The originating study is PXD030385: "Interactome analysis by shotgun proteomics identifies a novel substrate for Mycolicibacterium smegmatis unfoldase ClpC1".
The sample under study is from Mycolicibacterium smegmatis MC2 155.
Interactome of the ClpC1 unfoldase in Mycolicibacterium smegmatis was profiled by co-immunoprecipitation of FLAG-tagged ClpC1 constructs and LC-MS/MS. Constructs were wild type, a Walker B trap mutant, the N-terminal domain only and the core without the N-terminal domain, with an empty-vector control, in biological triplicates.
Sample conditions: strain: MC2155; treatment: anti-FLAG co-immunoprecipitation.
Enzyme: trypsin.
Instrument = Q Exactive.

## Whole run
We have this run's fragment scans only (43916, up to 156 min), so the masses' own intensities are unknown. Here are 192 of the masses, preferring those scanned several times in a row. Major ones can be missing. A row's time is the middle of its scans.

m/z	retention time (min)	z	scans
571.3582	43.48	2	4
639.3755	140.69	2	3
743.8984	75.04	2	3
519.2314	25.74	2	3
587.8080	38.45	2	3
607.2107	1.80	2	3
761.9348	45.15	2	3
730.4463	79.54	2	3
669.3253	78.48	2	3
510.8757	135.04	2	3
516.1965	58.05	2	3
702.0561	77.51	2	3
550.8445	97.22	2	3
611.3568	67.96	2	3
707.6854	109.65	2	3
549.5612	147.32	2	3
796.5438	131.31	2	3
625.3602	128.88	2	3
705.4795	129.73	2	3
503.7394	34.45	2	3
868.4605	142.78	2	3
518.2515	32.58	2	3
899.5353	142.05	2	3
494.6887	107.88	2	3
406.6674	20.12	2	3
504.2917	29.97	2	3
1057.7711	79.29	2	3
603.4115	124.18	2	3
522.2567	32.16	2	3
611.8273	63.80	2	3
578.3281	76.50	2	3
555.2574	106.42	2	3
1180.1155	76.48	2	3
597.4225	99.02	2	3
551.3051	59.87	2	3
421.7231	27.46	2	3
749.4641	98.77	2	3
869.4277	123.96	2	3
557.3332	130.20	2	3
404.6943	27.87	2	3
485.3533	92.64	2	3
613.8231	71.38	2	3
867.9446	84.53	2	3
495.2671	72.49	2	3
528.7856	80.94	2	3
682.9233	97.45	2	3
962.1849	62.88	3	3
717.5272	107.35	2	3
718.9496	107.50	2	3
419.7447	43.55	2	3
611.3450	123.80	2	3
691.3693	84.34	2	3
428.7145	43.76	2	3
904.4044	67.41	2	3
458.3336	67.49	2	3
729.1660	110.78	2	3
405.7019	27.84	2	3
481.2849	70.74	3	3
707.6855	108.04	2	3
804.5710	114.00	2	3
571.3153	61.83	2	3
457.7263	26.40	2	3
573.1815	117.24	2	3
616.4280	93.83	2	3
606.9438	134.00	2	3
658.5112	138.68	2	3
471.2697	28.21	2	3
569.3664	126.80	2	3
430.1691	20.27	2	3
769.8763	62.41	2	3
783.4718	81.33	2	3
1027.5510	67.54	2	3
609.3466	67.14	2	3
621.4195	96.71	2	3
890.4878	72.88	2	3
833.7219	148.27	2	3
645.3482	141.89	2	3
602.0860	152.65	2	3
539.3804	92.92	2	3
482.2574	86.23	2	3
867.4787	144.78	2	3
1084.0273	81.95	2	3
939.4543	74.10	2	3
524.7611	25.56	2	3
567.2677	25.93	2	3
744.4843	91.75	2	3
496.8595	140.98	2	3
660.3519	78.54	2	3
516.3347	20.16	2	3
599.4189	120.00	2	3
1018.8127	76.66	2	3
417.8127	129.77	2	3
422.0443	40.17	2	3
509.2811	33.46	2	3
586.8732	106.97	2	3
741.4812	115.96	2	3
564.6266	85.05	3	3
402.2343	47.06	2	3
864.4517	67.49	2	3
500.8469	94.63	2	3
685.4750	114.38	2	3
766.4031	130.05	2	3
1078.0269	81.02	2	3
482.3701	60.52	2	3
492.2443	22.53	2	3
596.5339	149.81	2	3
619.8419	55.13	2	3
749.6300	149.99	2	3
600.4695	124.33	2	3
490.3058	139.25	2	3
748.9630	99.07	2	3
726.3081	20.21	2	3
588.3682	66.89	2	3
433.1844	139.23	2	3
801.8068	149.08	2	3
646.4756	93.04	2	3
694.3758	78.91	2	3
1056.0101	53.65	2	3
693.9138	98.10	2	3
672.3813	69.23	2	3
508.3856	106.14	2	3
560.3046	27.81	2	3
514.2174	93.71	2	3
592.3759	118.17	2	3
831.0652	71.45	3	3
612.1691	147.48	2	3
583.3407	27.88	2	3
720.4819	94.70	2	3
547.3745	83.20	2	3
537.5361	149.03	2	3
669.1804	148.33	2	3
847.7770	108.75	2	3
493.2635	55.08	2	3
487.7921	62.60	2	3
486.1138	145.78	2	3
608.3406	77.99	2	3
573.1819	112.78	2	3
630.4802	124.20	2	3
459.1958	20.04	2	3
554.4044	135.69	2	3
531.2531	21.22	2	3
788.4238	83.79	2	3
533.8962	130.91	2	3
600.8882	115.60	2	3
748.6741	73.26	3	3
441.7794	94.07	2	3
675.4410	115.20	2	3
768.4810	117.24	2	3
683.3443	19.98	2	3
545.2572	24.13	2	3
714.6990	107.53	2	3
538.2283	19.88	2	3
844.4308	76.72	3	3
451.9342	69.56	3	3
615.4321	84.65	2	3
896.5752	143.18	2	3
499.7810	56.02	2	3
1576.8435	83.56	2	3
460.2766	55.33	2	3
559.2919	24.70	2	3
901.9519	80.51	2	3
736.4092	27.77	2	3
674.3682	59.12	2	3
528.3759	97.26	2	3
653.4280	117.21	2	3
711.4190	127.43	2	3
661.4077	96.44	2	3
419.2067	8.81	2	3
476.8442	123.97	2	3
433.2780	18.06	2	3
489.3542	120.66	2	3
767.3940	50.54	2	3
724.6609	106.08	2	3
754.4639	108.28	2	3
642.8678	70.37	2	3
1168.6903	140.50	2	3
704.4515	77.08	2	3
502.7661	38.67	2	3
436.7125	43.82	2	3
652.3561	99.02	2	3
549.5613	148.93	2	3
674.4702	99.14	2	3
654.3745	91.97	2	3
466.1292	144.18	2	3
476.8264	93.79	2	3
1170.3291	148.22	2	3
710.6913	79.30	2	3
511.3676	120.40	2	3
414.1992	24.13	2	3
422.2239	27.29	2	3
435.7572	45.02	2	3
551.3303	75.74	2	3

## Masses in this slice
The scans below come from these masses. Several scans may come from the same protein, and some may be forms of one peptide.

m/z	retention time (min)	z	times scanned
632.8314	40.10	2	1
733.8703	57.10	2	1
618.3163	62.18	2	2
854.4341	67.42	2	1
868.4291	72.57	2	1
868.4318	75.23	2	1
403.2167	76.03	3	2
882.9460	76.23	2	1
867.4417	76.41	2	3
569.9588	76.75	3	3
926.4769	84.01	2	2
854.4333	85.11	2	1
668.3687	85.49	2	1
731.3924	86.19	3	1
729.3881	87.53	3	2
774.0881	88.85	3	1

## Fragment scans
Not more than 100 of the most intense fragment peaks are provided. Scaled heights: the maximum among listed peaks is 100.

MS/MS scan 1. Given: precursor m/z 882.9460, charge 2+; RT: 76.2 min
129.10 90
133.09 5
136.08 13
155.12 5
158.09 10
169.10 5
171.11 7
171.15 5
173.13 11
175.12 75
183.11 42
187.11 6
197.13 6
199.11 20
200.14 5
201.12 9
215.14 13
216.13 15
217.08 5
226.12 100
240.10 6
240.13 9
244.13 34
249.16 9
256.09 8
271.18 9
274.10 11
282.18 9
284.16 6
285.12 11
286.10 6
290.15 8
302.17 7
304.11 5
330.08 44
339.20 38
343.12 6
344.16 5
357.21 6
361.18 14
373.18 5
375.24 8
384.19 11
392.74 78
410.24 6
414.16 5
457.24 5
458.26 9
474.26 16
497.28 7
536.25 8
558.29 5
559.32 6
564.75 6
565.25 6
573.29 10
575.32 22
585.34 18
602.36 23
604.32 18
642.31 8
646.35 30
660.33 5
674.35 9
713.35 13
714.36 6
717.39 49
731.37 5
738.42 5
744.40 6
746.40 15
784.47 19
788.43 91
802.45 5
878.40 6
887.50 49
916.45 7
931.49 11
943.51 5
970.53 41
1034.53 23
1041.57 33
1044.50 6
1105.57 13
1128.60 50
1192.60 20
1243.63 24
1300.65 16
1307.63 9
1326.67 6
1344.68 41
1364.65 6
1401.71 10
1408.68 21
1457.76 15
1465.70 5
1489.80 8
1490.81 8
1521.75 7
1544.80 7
Fragment annotation: 175.12: y1 | 290.15: y2 | 361.18: y3 | 474.26: y4 | 575.32: y5 | 646.35: y6 | 717.39: y7 | 788.43: y8 | 887.50: y9 | 1034.53: y10 | 1105.57: y11 | 1192.60: y12 | 1307.63: y13 | 1408.68: y14 | 1521.75: y15 | 244.13: b2 | 357.21: b3 | 458.26: b4 | 573.29: b5 | 660.33: b6 | 878.40: b8 | 158.09: y1-NH3 | 344.16: y3-NH3 | 457.24: y4-NH3 | 558.29: y5-NH3 | 970.53: y10-CH4SO | 1041.57: y11-CH4SO | 1128.60: y12-CH4SO | 1243.63: y13-CH4SO | 1344.68: y14-CH4SO | 1457.76: y15-CH4SO | 1544.80: y16-CH4SO | 226.12: b2-H2O | 339.20: b3-H2O | 642.31: b6-H2O | 713.35: b7-H2O | 129.10: a1 | 216.13: a2 | 171.11: internal VA | 173.13: internal SI-CO | 183.11: internal SI-H2O | 197.13: internal IT-H2O | 201.12: internal SI | 215.14: internal IT | 217.08: internal TD | 256.09: internal DSA-H2O | 274.10: internal DSA | 284.16: internal SIT-H2O | 286.10: internal TDS-H2O | 302.17: internal SIT | 304.11: internal TDS
Peptide matches:
* [Carbamidomethyl]-VSITDSAM[Oxidation]VAAATLADR - 0.70
* something else - 0.30
Protein: ATP-dependent Clp protease ATP-binding subunit ClpC1 (clpC1, A0R574), if the peptide is right

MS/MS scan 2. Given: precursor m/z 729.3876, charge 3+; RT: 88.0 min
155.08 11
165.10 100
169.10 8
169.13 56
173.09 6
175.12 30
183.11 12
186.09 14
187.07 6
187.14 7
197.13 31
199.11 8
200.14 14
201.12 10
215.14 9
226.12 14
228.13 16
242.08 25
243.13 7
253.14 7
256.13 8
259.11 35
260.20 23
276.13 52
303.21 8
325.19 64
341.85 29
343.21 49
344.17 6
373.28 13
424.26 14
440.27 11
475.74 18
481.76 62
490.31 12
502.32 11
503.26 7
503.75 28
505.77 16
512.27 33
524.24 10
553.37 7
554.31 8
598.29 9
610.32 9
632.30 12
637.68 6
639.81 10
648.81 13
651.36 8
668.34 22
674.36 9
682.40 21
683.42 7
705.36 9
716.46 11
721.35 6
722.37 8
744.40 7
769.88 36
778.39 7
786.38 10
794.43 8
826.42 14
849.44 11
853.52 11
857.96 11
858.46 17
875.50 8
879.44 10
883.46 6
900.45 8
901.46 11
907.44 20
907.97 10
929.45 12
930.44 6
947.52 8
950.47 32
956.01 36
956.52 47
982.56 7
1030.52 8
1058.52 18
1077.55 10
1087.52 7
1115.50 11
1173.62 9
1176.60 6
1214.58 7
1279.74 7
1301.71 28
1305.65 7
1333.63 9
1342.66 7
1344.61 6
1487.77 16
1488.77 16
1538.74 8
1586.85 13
Fragment annotation: 260.20: y2 | 373.28: y3 | 187.14: y3++ | 502.32: y4 | 716.46: y6 | 853.52: y7 | 1301.71: y11 | 651.36: y11++ | 1487.77: y13 | 744.40: y13++ | 1586.85: y14 | 857.96: y15++ | 956.01: y17++ | 637.68: y17+++ | 276.13: b2 | 1333.63: b12 | 786.38: b14++ | 907.44: b16++ | 849.44: y15-NH3++ | 947.52: y17-NH3++ | 259.11: b2-NH3 | 1305.65: a12 | 325.19: internal QPV | 424.26: internal PVQV | 610.32: internal PVQVGE | 858.46: y15++ M+1 | 956.52: y17++ M+1 | 1488.77: y13 M+1
Peptide matches:
* FQPVQVGEPTVEHTIEILK plus a sodium ion in place of a proton (+21.982 Da), site not determined - 0.90
Protein: ATP-dependent Clp protease ATP-binding subunit ClpC1 (clpC1, A0R574)

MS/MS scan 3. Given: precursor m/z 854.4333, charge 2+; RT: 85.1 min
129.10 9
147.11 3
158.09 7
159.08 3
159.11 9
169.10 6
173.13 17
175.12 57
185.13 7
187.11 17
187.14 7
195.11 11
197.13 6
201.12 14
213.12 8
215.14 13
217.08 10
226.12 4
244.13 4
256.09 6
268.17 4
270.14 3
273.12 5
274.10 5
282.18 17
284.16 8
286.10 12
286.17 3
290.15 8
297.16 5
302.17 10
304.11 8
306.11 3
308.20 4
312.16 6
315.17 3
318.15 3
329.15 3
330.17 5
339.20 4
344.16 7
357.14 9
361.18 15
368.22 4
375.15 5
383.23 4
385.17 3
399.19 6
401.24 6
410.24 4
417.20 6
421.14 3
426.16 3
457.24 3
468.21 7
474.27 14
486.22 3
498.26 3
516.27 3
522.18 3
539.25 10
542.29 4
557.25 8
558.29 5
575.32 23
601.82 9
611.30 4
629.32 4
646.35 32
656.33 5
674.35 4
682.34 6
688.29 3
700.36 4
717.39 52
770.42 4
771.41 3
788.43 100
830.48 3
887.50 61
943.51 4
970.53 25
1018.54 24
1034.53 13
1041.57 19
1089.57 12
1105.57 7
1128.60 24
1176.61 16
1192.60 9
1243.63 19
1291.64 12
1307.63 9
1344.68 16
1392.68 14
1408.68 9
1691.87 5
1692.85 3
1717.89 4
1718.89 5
Fragment annotation: 175.12: y1 | 290.15: y2 | 361.18: y3 | 474.27: y4 | 575.32: y5 | 646.35: y6 | 717.39: y7 | 788.43: y8 | 887.50: y9 | 1034.53: y10 | 1105.57: y11 | 1192.60: y12 | 1307.63: y13 | 1408.68: y14 | 187.11: b2 | 401.24: b4 | 516.27: b5 | 158.09: y1-NH3 | 273.12: y2-NH3 | 344.16: y3-NH3 | 457.24: y4-NH3 | 558.29: y5-NH3 | 629.32: y6-NH3 | 700.36: y7-NH3 | 770.42: y8-H2O | 771.41: y8-NH3 | 970.53: y10-CH4SO | 1041.57: y11-CH4SO | 1128.60: y12-CH4SO | 1243.63: y13-CH4SO | 1344.68: y14-CH4SO | 169.10: b2-H2O | 282.18: b3-H2O | 383.23: b4-H2O | 498.26: b5-H2O | 656.33: b7-H2O | 159.11: a2 | 159.08: internal SA | 173.13: internal SI-CO | 185.13: internal LA | 187.14: internal IT-CO | 197.13: internal IT-H2O | 201.12: internal SI | 215.14: internal IT | 217.08: internal TD | 226.12: internal AAT-H2O | 244.13: internal AAT | 256.09: internal DSA-H2O | 268.17: internal ATL-H2O | 274.10: internal DSA | 284.16: internal SIT-H2O | 286.10: internal TDS-H2O | 286.17: internal ATL | 302.17: internal SIT | 304.11: internal TDS | 306.11: internal SAM[Oxidation] | 312.16: internal ITD-H2O | 315.17: internal AAAT | 318.15: internal AM[Oxidation]V | 330.17: internal ITD | 375.15: internal TDSA | 417.20: internal SITD | 421.14: internal DSAM[Oxidation]
Peptide matches:
* VSITDSAM[Oxidation]VAAATLADR - 0.99
Protein: ATP-dependent Clp protease ATP-binding subunit ClpC1 (clpC1, A0R574)

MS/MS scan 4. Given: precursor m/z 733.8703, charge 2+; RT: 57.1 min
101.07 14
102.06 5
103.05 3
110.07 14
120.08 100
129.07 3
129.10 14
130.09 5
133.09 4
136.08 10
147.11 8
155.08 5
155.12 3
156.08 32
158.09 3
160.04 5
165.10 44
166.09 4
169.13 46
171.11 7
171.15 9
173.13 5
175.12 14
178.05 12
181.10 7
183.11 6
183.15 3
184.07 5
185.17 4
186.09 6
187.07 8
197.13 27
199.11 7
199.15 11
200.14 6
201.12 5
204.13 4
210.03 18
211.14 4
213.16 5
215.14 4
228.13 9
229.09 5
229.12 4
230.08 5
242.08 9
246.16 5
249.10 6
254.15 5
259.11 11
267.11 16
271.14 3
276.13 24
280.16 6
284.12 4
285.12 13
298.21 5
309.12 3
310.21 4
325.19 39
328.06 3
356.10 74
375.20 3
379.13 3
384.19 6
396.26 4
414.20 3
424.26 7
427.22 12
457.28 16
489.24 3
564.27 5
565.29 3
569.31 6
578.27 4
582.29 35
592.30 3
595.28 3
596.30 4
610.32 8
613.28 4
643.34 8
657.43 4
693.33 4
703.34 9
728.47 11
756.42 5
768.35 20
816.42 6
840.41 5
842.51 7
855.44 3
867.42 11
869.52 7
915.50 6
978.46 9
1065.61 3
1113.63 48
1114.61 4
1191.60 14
Against scan 2, the neutral mass is about 719.41 Da lighter. Shared peaks include that scan's b2. Shifted by that mass: that scan's y11 to 582.29 (y5 here), y13 to 768.35 (y7 here), y14 to 867.42 (y8 here).
Fragment annotation: 156.08: y1 | 285.12: y2 | 384.19: y3 | 582.29: y5 | 768.35: y7 | 867.42: y8 | 1191.60: y11 | 276.13: b2 | 267.11: y2-H2O | 564.27: y5-H2O | 693.33: y6-H2O | 978.46: y9-NH3 | 489.24: y9-H2O++ | 259.11: b2-NH3 | 284.12: internal GEP | 325.19: internal QPV | 414.20: internal QVGE | 424.26: internal PVQV | 427.22: internal EPTV | 610.32: internal PVQVGE | 101.07: Imm-Q | 102.06: Imm-E | 110.07: Imm-H | 120.08: Imm-F
Peptide matches:
* FQPVQVGEPTVEH - 0.99
Protein: ATP-dependent Clp protease ATP-binding subunit ClpC1 (clpC1, A0R574)

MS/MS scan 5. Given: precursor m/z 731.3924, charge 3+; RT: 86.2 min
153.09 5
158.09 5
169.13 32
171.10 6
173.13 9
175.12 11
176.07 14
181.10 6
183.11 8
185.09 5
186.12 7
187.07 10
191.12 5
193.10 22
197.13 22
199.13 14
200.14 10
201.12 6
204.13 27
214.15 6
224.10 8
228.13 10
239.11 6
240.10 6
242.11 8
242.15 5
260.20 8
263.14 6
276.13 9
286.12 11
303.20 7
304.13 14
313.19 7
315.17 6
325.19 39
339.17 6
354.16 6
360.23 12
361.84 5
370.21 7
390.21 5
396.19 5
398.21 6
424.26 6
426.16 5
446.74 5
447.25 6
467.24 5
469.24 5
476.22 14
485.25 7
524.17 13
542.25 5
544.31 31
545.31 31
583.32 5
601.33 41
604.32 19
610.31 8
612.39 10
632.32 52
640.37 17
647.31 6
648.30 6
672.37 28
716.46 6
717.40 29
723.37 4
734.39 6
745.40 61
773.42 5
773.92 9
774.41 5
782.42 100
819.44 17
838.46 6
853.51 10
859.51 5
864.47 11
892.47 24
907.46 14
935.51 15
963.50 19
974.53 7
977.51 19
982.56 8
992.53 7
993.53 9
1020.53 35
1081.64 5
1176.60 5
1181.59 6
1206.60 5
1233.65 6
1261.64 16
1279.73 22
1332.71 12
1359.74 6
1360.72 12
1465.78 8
Fragment annotation: 260.20: y2 | 716.46: y6 | 853.51: y7 | 982.56: y8 | 1081.64: y9 | 1279.73: y11 | 640.37: y11++ | 1465.78: y13 | 176.07: b1 | 304.13: b2 | 583.32: y10-NH3++ | 838.46: y15-NH3++ | 286.12: b2-H2O | 276.13: a2
Peptide matches:
* [Formyl]-FQPVQVGEPTVEHTIEILK - 0.40
* something else - 0.60
Protein: ATP-dependent Clp protease ATP-binding subunit ClpC1 (clpC1, A0R574), if the peptide is right

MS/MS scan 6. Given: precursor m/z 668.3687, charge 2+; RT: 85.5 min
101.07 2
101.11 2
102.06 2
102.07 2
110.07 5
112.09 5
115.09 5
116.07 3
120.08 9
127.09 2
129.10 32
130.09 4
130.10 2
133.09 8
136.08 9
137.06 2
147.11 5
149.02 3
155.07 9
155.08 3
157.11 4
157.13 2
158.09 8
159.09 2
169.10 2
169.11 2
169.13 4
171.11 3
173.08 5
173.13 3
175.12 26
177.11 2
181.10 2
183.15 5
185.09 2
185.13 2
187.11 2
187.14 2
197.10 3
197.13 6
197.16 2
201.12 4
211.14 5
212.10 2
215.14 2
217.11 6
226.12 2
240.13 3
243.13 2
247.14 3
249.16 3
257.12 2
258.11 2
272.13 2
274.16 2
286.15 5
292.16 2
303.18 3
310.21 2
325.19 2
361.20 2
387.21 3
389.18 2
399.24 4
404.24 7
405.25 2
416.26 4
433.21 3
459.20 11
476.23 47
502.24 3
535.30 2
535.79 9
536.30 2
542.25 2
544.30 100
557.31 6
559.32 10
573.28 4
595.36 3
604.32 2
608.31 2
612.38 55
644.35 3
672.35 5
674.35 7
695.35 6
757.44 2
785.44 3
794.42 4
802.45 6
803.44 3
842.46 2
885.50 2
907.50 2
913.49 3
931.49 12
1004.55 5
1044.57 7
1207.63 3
Fragment annotation: 175.12: y1 | 559.32: y5 | 674.35: y6 | 802.45: y7 | 931.49: y8 | 1044.57: y9 | 1207.63: y10 | 604.32: y10++ | 292.16: b2 | 405.25: b3 | 157.11: y1-H2O | 158.09: y1-NH3 | 286.15: y2-H2O | 399.24: y3-H2O | 913.49: y8-H2O | 274.16: b2-H2O | 101.11: a1 | 102.06: Imm-E | 112.09: Imm-R-NH3 | 136.08: Imm-Y
Peptide matches:
* KYIEKDAALER - 0.99
Protein: ATP-dependent Clp protease ATP-binding subunit ClpC1 (clpC1, A0R574)

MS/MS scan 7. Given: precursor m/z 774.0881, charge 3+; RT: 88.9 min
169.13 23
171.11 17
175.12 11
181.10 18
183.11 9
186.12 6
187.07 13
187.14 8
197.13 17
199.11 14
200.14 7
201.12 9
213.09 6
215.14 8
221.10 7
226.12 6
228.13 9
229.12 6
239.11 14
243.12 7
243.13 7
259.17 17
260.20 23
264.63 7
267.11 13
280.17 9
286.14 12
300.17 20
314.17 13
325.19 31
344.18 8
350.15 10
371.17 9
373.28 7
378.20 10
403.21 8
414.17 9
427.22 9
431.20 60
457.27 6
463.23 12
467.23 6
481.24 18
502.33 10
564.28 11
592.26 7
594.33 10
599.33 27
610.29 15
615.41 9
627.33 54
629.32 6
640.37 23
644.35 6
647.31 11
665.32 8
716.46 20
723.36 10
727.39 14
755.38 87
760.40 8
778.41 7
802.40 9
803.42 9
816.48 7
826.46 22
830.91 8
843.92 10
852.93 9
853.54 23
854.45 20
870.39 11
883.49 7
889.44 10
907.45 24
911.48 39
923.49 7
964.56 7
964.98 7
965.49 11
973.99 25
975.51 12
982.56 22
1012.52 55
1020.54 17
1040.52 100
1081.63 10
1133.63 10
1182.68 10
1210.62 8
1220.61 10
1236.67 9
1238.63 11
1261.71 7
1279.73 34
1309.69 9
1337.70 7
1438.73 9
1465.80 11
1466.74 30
Relative to scan 2, this peptide measures about 134.10 Da heavier. The peaks in common include scan 2's y2, y3, y3++, y4 and y6.
Fragment annotation: 260.20: y2 | 373.28: y3 | 187.14: y3++ | 502.33: y4 | 615.41: y5 | 716.46: y6 | 982.56: y8 | 1081.63: y9 | 1182.68: y10 | 1279.73: y11 | 640.37: y11++ | 1465.80: y13 | 964.56: y8-H2O | 1261.71: y11-H2O | 965.49: b17-H2O++
Peptide matches:
* RFQPVQVGEPTVEHTIEILK - 0.90
Protein: ATP-dependent Clp protease ATP-binding subunit ClpC1 (clpC1, A0R574)

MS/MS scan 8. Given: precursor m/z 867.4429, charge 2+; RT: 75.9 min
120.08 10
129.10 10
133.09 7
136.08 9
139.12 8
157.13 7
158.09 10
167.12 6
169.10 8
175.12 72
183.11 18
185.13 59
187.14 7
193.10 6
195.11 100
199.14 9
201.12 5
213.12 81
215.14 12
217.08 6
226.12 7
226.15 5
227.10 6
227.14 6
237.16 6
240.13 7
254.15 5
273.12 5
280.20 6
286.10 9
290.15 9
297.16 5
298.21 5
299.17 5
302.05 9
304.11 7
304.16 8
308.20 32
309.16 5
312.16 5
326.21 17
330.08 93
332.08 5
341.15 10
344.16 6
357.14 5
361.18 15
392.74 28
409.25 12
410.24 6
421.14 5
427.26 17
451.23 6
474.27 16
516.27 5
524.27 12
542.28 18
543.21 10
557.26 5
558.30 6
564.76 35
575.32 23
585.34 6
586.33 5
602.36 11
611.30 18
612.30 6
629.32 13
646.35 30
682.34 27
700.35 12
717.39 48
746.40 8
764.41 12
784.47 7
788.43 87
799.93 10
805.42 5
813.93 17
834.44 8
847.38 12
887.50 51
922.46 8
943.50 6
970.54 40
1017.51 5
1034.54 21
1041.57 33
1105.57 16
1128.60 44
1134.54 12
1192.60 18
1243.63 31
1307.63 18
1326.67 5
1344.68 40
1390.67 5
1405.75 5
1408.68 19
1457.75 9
Against scan 3, the neutral mass is about 26.02 Da heavier. Recurring here: that scan's y7, y8, y9, y10, y11, y12, y13 and y14. Shifted by that mass: scan 3's b2 to 213.12, b4 to 427.26, b5 to 542.28.
Fragment annotation: 175.12: y1 | 290.15: y2 | 361.18: y3 | 474.27: y4 | 575.32: y5 | 646.35: y6 | 717.39: y7 | 788.43: y8 | 887.50: y9 | 1034.54: y10 | 1105.57: y11 | 1192.60: y12 | 1307.63: y13 | 1408.68: y14 | 213.12: b2 | 326.21: b3 | 427.26: b4 | 542.28: b5 | 629.32: b6 | 700.35: b7 | 847.38: b8 | 158.09: y1-NH3 | 273.12: y2-NH3 | 344.16: y3-NH3 | 970.54: y10-CH4SO | 1041.57: y11-CH4SO | 1128.60: y12-CH4SO | 1243.63: y13-CH4SO | 1344.68: y14-CH4SO | 1390.67: y14-H2O | 195.11: b2-H2O | 308.20: b3-H2O | 409.25: b4-H2O | 524.27: b5-H2O | 611.30: b6-H2O | 682.34: b7-H2O | 185.13: a2 | 298.21: a3 | 183.11: internal SI-H2O | 187.14: internal IT-CO | 201.12: internal SI | 215.14: internal IT | 217.08: internal TD | 286.10: internal TDS-H2O | 304.11: internal TDS | 421.14: internal DSAM[Oxidation]
Peptide matches:
* [Delta:H(2)C(2)]-VSITDSAM[Oxidation]VAAATLADR - 0.85
* something else - 0.15
Protein: ATP-dependent Clp protease ATP-binding subunit ClpC1 (clpC1, A0R574)

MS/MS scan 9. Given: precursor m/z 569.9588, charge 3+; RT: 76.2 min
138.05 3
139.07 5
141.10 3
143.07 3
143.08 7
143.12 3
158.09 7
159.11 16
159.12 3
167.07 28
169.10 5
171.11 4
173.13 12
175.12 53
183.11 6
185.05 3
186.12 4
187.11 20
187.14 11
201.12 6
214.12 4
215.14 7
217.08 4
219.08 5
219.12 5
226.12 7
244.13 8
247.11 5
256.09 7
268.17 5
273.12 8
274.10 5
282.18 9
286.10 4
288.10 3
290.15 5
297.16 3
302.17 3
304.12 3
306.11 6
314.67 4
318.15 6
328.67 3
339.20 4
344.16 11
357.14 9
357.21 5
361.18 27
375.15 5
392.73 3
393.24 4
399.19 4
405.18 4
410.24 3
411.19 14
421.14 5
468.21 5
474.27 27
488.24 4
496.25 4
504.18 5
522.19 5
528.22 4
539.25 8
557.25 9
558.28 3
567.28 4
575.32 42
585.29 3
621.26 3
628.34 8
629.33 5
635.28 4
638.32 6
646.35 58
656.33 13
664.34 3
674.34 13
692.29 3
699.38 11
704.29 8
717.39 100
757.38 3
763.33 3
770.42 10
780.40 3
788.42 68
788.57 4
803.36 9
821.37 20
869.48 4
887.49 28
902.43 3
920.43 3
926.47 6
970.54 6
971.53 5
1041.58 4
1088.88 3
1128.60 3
The same neutral mass as scan 3, in a different charge state, but 9 min earlier. Shared peaks include that scan's y2, y3, y4, y5, y6, y7, y8 and y9.
Fragment annotation: 175.12: y1 | 290.15: y2 | 361.18: y3 | 474.27: y4 | 575.32: y5 | 646.35: y6 | 717.39: y7 | 788.42: y8 | 887.49: y9 | 187.11: b2 | 821.37: b8 | 920.43: b9 | 158.09: y1-NH3 | 273.12: y2-NH3 | 344.16: y3-NH3 | 628.34: y6-H2O | 629.33: y6-NH3 | 314.67: y6-H2O++ | 699.38: y7-H2O | 770.42: y8-H2O | 869.48: y9-H2O | 970.54: y10-CH4SO | 1041.58: y11-CH4SO | 1128.60: y12-CH4SO | 169.10: b2-H2O | 282.18: b3-H2O | 585.29: b6-H2O | 656.33: b7-H2O | 803.36: b8-H2O | 902.43: b9-H2O | 159.11: a2 | 143.08: internal AA | 143.12: internal VA-CO | 171.11: internal VA | 173.13: internal SI-CO | 183.11: internal SI-H2O | 187.14: internal IT-CO | 201.12: internal SI | 214.12: internal AAA | 215.14: internal IT | 217.08: internal TD | 219.08: internal AM[Oxidation] | 219.12: internal M[Oxidation]V-CO | 226.12: internal AAT-H2O | 244.13: internal AAT | 247.11: internal M[Oxidation]V | 256.09: internal DSA-H2O | 274.10: internal DSA | 286.10: internal TDS-H2O | 288.10: internal SAM[Oxidation]-H2O | 302.17: internal SIT | 304.12: internal TDS | 306.11: internal SAM[Oxidation] | 318.15: internal AM[Oxidation]V | 357.21: internal AATL | 375.15: internal TDSA | 405.18: internal SAM[Oxidation]V | 421.14: internal DSAM[Oxidation]
Peptide matches:
* VSITDSAM[Oxidation]VAAATLADR - 0.99
Protein: ATP-dependent Clp protease ATP-binding subunit ClpC1 (clpC1, A0R574)

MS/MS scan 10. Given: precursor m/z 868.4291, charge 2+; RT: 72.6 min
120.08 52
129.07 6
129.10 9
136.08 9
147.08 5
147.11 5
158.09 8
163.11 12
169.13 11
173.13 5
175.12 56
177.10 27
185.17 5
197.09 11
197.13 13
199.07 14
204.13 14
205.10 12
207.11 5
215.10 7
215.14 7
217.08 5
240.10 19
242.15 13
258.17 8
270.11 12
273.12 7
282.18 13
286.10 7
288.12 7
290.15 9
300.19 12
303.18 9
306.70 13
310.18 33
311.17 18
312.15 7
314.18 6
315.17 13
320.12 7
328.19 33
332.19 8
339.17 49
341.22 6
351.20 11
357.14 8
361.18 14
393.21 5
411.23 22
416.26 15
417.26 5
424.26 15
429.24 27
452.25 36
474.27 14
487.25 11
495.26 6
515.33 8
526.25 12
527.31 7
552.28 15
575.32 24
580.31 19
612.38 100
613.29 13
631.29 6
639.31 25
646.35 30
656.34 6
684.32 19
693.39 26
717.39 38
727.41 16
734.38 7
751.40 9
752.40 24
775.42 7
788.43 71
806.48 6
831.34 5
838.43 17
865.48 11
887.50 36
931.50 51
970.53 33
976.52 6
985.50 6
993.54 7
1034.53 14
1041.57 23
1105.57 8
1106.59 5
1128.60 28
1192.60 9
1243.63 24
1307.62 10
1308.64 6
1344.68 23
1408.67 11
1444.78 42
Against scan 9, this peptide measures about 27.99 Da heavier. Recurring here: scan 9's y2, y3, y4, y5, y6, y7, y8 and y9. Moved by the same mass: scan 9's b2 to 215.10.
Fragment annotation: 175.12: y1 | 290.15: y2 | 361.18: y3 | 474.27: y4 | 575.32: y5 | 646.35: y6 | 717.39: y7 | 788.43: y8 | 887.50: y9 | 1034.53: y10 | 1105.57: y11 | 1192.60: y12 | 1307.62: y13 | 1408.67: y14 | 215.10: b2 | 328.19: b3 | 429.24: b4 | 631.29: b6 | 158.09: y1-NH3 | 273.12: y2-NH3 | 970.53: y10-CH4SO | 1041.57: y11-CH4SO | 1128.60: y12-CH4SO | 1243.63: y13-CH4SO | 1344.68: y14-CH4SO | 197.09: b2-H2O | 310.18: b3-H2O | 411.23: b4-H2O | 526.25: b5-H2O | 613.29: b6-H2O | 684.32: b7-H2O | 300.19: a3 | 242.15: internal VAA | 315.17: internal AAAT
Peptide matches:
* [Formyl]-VSITDSAM[Oxidation]VAAATLADR - 0.85
* something else - 0.15
Protein: ATP-dependent Clp protease ATP-binding subunit ClpC1 (clpC1, A0R574)

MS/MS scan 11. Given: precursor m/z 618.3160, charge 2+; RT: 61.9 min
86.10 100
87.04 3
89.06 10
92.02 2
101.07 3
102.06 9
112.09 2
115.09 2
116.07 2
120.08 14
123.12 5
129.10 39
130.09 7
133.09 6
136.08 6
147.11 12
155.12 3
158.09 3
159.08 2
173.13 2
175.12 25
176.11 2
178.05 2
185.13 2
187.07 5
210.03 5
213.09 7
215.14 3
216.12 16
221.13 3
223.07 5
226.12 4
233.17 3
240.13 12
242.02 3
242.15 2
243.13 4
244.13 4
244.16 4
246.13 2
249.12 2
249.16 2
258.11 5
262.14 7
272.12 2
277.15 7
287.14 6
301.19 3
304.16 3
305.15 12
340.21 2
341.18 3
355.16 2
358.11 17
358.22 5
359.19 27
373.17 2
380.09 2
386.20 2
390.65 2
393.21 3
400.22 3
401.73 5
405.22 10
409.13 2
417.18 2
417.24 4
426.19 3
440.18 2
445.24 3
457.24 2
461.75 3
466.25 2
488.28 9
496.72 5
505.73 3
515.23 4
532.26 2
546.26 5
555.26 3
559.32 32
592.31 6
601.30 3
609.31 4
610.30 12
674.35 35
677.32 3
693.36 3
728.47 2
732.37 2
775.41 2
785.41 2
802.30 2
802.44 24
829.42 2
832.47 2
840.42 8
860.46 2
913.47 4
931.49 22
Against scan 6, this peptide measures about 100.11 Da lighter. Shared peaks include scan 6's y1, y5, y6, y7 and y8. Shifted by that mass: scan 6's b3 to 305.15 (b2 here).
Fragment annotation: 175.12: y1 | 304.16: y2 | 417.24: y3 | 488.28: y4 | 559.32: y5 | 674.35: y6 | 802.44: y7 | 401.73: y7++ | 931.49: y8 | 466.25: y8++ | 305.15: b2 | 677.32: b5 | 158.09: y1-NH3 | 400.22: y3-NH3 | 785.41: y7-NH3 | 393.21: y7-NH3++ | 913.47: y8-H2O | 457.24: y8-H2O++ | 287.14: b2-H2O | 277.15: a2 | 609.31: p-H2O++ | 159.08: internal DA-CO | 185.13: internal AL | 187.07: internal DA | 215.14: internal IE-CO | 243.13: internal IE | 244.13: internal KD | 258.11: internal DAA | 355.16: internal EKD-H2O | 373.17: internal EKD | 386.20: internal KDAA | 86.10: Imm-L/I | 102.06: Imm-E | 112.09: Imm-R-NH3 | 136.08: Imm-Y
Peptide matches:
* [Formyl]-YIEKDAALER - 0.80
* something else - 0.20
Protein: ATP-dependent Clp protease ATP-binding subunit ClpC1 (clpC1, A0R574), if the peptide is right

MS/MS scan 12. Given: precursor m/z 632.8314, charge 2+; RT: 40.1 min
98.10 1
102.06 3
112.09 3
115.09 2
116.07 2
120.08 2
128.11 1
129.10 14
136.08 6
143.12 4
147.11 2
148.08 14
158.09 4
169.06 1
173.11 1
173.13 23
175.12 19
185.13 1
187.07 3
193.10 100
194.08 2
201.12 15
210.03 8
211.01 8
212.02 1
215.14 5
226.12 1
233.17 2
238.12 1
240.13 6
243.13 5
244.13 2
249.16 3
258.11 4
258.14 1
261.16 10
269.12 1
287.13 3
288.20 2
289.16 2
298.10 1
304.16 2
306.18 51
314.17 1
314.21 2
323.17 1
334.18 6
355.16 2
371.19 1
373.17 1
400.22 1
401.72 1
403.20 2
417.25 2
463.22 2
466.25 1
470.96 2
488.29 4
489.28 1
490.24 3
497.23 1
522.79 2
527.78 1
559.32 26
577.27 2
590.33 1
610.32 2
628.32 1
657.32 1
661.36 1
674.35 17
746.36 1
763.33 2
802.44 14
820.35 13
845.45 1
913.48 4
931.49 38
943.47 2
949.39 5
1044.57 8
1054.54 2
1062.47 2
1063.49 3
Relative to scan 6, the neutral mass is about 71.07 Da lighter. Shared peaks include scan 6's y1, y5, y6, y7, y8 and y9. Shifted by that mass: scan 6's b3 to 334.18 (b2 here).
Fragment annotation: 175.12: y1 | 304.16: y2 | 417.25: y3 | 488.29: y4 | 559.32: y5 | 674.35: y6 | 802.44: y7 | 401.72: y7++ | 931.49: y8 | 466.25: y8++ | 1044.57: y9 | 522.79: y9++ | 334.18: b2 | 463.22: b3 | 158.09: y1-NH3 | 287.13: y2-NH3 | 400.22: y3-NH3 | 657.32: y6-NH3 | 913.48: y8-H2O | 193.10: a1 | 306.18: a2 | 185.13: internal AL | 187.07: internal DA | 215.14: internal IE-CO | 240.13: internal EK-H2O | 243.13: internal IE | 258.11: internal DAA | 258.14: internal EK | 314.17: internal ALE | 355.16: internal EKD-H2O | 371.19: internal DAAL | 373.17: internal EKD | 102.06: Imm-E | 112.09: Imm-R-NH3 | 136.08: Imm-Y
Peptide matches:
* [Carbamidomethyl]-YIEKDAALER - 0.85
* something else - 0.15
Protein: ATP-dependent Clp protease ATP-binding subunit ClpC1 (clpC1, A0R574)

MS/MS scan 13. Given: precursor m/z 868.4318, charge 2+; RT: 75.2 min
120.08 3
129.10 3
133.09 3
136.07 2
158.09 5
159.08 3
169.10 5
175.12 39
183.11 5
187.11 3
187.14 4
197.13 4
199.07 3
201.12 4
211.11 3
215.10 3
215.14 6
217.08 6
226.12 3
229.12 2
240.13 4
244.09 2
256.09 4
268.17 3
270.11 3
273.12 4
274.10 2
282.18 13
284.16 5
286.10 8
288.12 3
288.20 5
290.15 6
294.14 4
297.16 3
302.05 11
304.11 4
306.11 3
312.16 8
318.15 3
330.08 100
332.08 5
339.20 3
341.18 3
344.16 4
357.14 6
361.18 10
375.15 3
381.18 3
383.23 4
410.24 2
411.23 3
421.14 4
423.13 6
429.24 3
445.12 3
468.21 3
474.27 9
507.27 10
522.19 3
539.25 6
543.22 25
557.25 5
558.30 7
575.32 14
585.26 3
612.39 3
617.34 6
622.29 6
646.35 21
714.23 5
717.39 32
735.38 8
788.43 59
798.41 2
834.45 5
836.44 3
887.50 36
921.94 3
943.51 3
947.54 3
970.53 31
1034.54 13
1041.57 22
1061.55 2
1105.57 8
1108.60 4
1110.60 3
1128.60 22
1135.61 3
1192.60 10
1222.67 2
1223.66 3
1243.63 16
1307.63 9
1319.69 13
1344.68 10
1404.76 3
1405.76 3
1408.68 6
The same precursor as scan 10, but 3 min later. Shared peaks include scan 10's y7, y8, y9, y10, y11, y12, y13 and y14.
Fragment annotation: 175.12: y1 | 290.15: y2 | 361.18: y3 | 474.27: y4 | 575.32: y5 | 646.35: y6 | 717.39: y7 | 788.43: y8 | 887.50: y9 | 1034.54: y10 | 1105.57: y11 | 1192.60: y12 | 1307.63: y13 | 1408.68: y14 | 215.10: b2 | 429.24: b4 | 158.09: y1-NH3 | 273.12: y2-NH3 | 344.16: y3-NH3 | 970.53: y10-CH4SO | 1041.57: y11-CH4SO | 1128.60: y12-CH4SO | 1243.63: y13-CH4SO | 1344.68: y14-CH4SO | 411.23: b4-H2O | 187.11: a2 | 256.09: internal DSA-H2O | 274.10: internal DSA | 286.10: internal TDS-H2O | 304.11: internal TDS | 306.11: internal SAM[Oxidation] | 318.15: internal AM[Oxidation]V | 375.15: internal TDSA | 421.14: internal DSAM[Oxidation]
Peptide matches:
* [Formyl]-VSITDSAM[Oxidation]VAAATLADR - 0.70
* VSIT[Formyl]DSAM[Oxidation]VAAATLADR - 0.10
* something else - 0.20
Protein: ATP-dependent Clp protease ATP-binding subunit ClpC1 (clpC1, A0R574), if the peptide is right

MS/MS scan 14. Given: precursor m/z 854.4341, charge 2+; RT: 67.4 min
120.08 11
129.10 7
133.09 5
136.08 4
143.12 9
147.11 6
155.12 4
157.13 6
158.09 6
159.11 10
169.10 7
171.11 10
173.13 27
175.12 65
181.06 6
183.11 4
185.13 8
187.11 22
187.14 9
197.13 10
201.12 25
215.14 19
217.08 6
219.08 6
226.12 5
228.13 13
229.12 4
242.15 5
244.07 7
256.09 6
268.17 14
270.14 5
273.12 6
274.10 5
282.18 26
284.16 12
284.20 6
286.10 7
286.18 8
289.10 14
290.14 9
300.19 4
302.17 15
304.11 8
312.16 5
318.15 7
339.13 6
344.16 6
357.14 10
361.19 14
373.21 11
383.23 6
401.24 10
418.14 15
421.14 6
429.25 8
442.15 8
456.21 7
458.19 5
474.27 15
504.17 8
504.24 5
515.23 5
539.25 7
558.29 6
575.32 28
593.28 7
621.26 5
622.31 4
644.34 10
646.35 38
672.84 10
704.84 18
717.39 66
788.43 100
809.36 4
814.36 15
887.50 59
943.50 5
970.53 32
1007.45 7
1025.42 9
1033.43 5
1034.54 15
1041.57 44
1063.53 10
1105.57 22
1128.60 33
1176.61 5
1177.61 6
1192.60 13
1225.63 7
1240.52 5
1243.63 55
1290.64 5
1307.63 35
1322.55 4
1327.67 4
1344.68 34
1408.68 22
The same neutral mass as scan 9, in a different charge state, but 9 min earlier. Recurring here: scan 9's y2, y3, y4, y5, y6, y7, y8 and y9.
Fragment annotation: 175.12: y1 | 290.14: y2 | 361.19: y3 | 474.27: y4 | 575.32: y5 | 646.35: y6 | 717.39: y7 | 788.43: y8 | 887.50: y9 | 1105.57: y11 | 1192.60: y12 | 1307.63: y13 | 1408.68: y14 | 704.84: y14++ | 187.11: b2 | 300.19: b3 | 401.24: b4 | 158.09: y1-NH3 | 273.12: y2-NH3 | 344.16: y3-NH3 | 558.29: y5-NH3 | 970.53: y10-CH4SO | 1041.57: y11-CH4SO | 1128.60: y12-CH4SO | 1243.63: y13-CH4SO | 1344.68: y14-CH4SO | 672.84: y14-CH4SO++ | 169.10: b2-H2O | 282.18: b3-H2O | 383.23: b4-H2O | 159.11: a2 | 143.12: internal VA-CO | 157.13: internal LA-CO | 171.11: internal VA | 173.13: internal SI-CO | 183.11: internal SI-H2O | 185.13: internal LA | 187.14: internal IT-CO | 197.13: internal IT-H2O | 201.12: internal SI | 215.14: internal IT | 217.08: internal TD | 219.08: internal AM[Oxidation] | 242.15: internal VAA | 256.09: internal DSA-H2O | 268.17: internal ATL-H2O | 274.10: internal DSA | 284.16: internal SIT-H2O | 286.10: internal TDS-H2O | 286.18: internal ATL | 302.17: internal SIT | 304.11: internal TDS | 318.15: internal AM[Oxidation]V | 421.14: internal DSAM[Oxidation]
Peptide matches:
* VSITDSAM[Oxidation]VAAATLADR - 0.99
Protein: ATP-dependent Clp protease ATP-binding subunit ClpC1 (clpC1, A0R574)

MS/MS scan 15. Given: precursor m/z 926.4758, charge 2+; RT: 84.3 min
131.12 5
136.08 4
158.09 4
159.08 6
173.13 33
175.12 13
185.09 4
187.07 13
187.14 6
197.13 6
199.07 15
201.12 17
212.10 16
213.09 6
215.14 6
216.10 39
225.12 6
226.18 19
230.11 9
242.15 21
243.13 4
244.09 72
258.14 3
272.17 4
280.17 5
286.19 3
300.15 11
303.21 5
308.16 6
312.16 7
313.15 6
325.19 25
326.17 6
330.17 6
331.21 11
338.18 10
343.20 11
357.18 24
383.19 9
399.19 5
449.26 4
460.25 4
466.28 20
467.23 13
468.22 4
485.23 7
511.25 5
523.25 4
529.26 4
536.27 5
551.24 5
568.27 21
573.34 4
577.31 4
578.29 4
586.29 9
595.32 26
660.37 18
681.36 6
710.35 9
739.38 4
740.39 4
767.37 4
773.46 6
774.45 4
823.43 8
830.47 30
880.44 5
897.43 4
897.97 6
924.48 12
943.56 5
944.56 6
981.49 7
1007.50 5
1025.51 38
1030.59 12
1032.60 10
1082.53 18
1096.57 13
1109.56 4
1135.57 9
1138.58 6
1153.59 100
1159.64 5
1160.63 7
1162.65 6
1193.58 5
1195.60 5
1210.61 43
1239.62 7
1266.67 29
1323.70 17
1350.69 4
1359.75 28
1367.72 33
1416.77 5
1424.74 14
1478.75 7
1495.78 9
Fragment annotation: 303.21: y2 | 466.28: y3 | 595.32: y4 | 710.35: y5 | 823.43: y6 | 924.48: y7 | 1096.57: y9 | 1153.59: y10 | 1266.67: y11 | 1367.72: y12 | 1495.78: y13 | 244.09: b2 | 357.18: b3 | 485.23: b4 | 586.29: b5 | 286.19: y2-NH3 | 577.31: y4-H2O | 578.29: y4-NH3 | 1135.57: y10-H2O | 1350.69: y12-NH3 | 1478.75: y13-NH3 | 467.23: b4-H2O | 568.27: b5-H2O | 681.36: b6-H2O | 1239.62: b12-H2O | 216.10: a2 | 187.14: internal TI-CO | 197.13: internal TI-H2O | 212.10: internal QT-H2O | 215.14: internal TI | 225.12: internal EL-H2O | 230.11: internal QT | 242.15: internal LQ | 243.13: internal EL | 312.16: internal TLD-H2O | 325.19: internal LQT-H2O | 330.17: internal TLD | 343.20: internal LQT | 136.08: Imm-Y
Peptide matches:
* [Carbamidomethyl]-GELQTIGATTLDEYRK - 0.65
* something else - 0.35
Protein: ATP-dependent Clp protease ATP-binding subunit ClpC1 (clpC1, A0R574), if the peptide is right

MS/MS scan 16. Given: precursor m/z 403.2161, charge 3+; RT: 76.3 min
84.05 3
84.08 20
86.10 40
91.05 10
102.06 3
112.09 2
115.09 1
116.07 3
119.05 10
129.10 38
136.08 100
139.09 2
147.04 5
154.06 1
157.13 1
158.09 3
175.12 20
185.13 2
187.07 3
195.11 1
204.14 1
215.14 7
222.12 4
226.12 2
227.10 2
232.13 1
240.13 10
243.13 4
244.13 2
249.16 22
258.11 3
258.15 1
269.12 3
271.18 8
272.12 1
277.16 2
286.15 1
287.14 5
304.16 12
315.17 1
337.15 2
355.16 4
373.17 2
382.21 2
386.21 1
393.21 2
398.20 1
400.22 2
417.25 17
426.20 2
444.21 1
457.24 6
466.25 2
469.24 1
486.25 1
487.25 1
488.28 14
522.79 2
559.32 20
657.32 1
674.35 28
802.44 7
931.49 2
Relative to scan 12, this peptide measures about 57.02 Da lighter. Recurring here: scan 12's y3, y4, y5, y6, y7, y8, y8++ and y9++. Moved by the same mass: scan 12's b2 to 277.16.
Fragment annotation: 175.12: y1 | 304.16: y2 | 417.25: y3 | 488.28: y4 | 559.32: y5 | 674.35: y6 | 802.44: y7 | 931.49: y8 | 466.25: y8++ | 522.79: y9++ | 277.16: b2 | 158.09: y1-NH3 | 286.15: y2-H2O | 287.14: y2-NH3 | 400.22: y3-NH3 | 657.32: y6-NH3 | 393.21: y7-NH3++ | 457.24: y8-H2O++ | 249.16: a2 | 157.13: internal AL-CO | 185.13: internal AL | 187.07: internal DA | 215.14: internal IE-CO | 240.13: internal EK-H2O | 243.13: internal IE | 244.13: internal KD | 258.11: internal DAA | 258.15: internal EK | 315.17: internal KDA | 355.16: internal EKD-H2O | 373.17: internal EKD | 386.21: internal KDAA | 444.21: internal EKDA | 486.25: internal IEKD | 84.05: Imm-E-H2O | 84.08: Imm-K-NH3 | 86.10: Imm-L/I | 102.06: Imm-E | 112.09: Imm-R-NH3 | 136.08: Imm-Y
Peptide matches:
* YIEKDAALER - 0.99
Protein: ATP-dependent Clp protease ATP-binding subunit ClpC1 (clpC1, A0R574)

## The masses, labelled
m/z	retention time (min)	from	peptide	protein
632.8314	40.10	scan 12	[Carbamidomethyl]-YIEKDAALER	clpC1
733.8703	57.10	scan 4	FQPVQVGEPTVEH	clpC1
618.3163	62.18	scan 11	[Formyl]-YIEKDAALER (uncertain)	clpC1, if the peptide is right
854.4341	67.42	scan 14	VSITDSAM[Oxidation]VAAATLADR	clpC1
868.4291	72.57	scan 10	[Formyl]-VSITDSAM[Oxidation]VAAATLADR	clpC1
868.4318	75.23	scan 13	[Formyl]-VSITDSAM[Oxidation]VAAATLADR (uncertain)	clpC1, if the peptide is right
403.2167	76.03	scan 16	YIEKDAALER	clpC1
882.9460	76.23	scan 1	[Carbamidomethyl]-VSITDSAM[Oxidation]VAAATLADR (uncertain)	clpC1, if the peptide is right
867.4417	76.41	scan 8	[Delta:H(2)C(2)]-VSITDSAM[Oxidation]VAAATLADR	clpC1
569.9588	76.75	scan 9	VSITDSAM[Oxidation]VAAATLADR	clpC1
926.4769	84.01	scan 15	[Carbamidomethyl]-GELQTIGATTLDEYRK (uncertain)	clpC1, if the peptide is right
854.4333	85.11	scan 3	VSITDSAM[Oxidation]VAAATLADR	clpC1
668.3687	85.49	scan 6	KYIEKDAALER	clpC1
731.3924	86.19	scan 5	[Formyl]-FQPVQVGEPTVEHTIEILK (only a guess)	clpC1, if the peptide is right
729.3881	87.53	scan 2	FQPVQVGEPTVEHTIEILK plus a sodium ion in place of a proton (+21.982 Da), site not determined	clpC1
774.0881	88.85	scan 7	RFQPVQVGEPTVEHTIEILK	clpC1

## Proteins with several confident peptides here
- Scans 2, 3, 4, 6, 7, 8, 9, 10, 12, 14 and 16: 6 peptides of ATP-dependent Clp protease ATP-binding subunit ClpC1 (clpC1, A0R574). These scans cover residues 330-360 and 372-388 of its 848 residues. Scans 1, 5, 11, 13 and 15 may belong here too.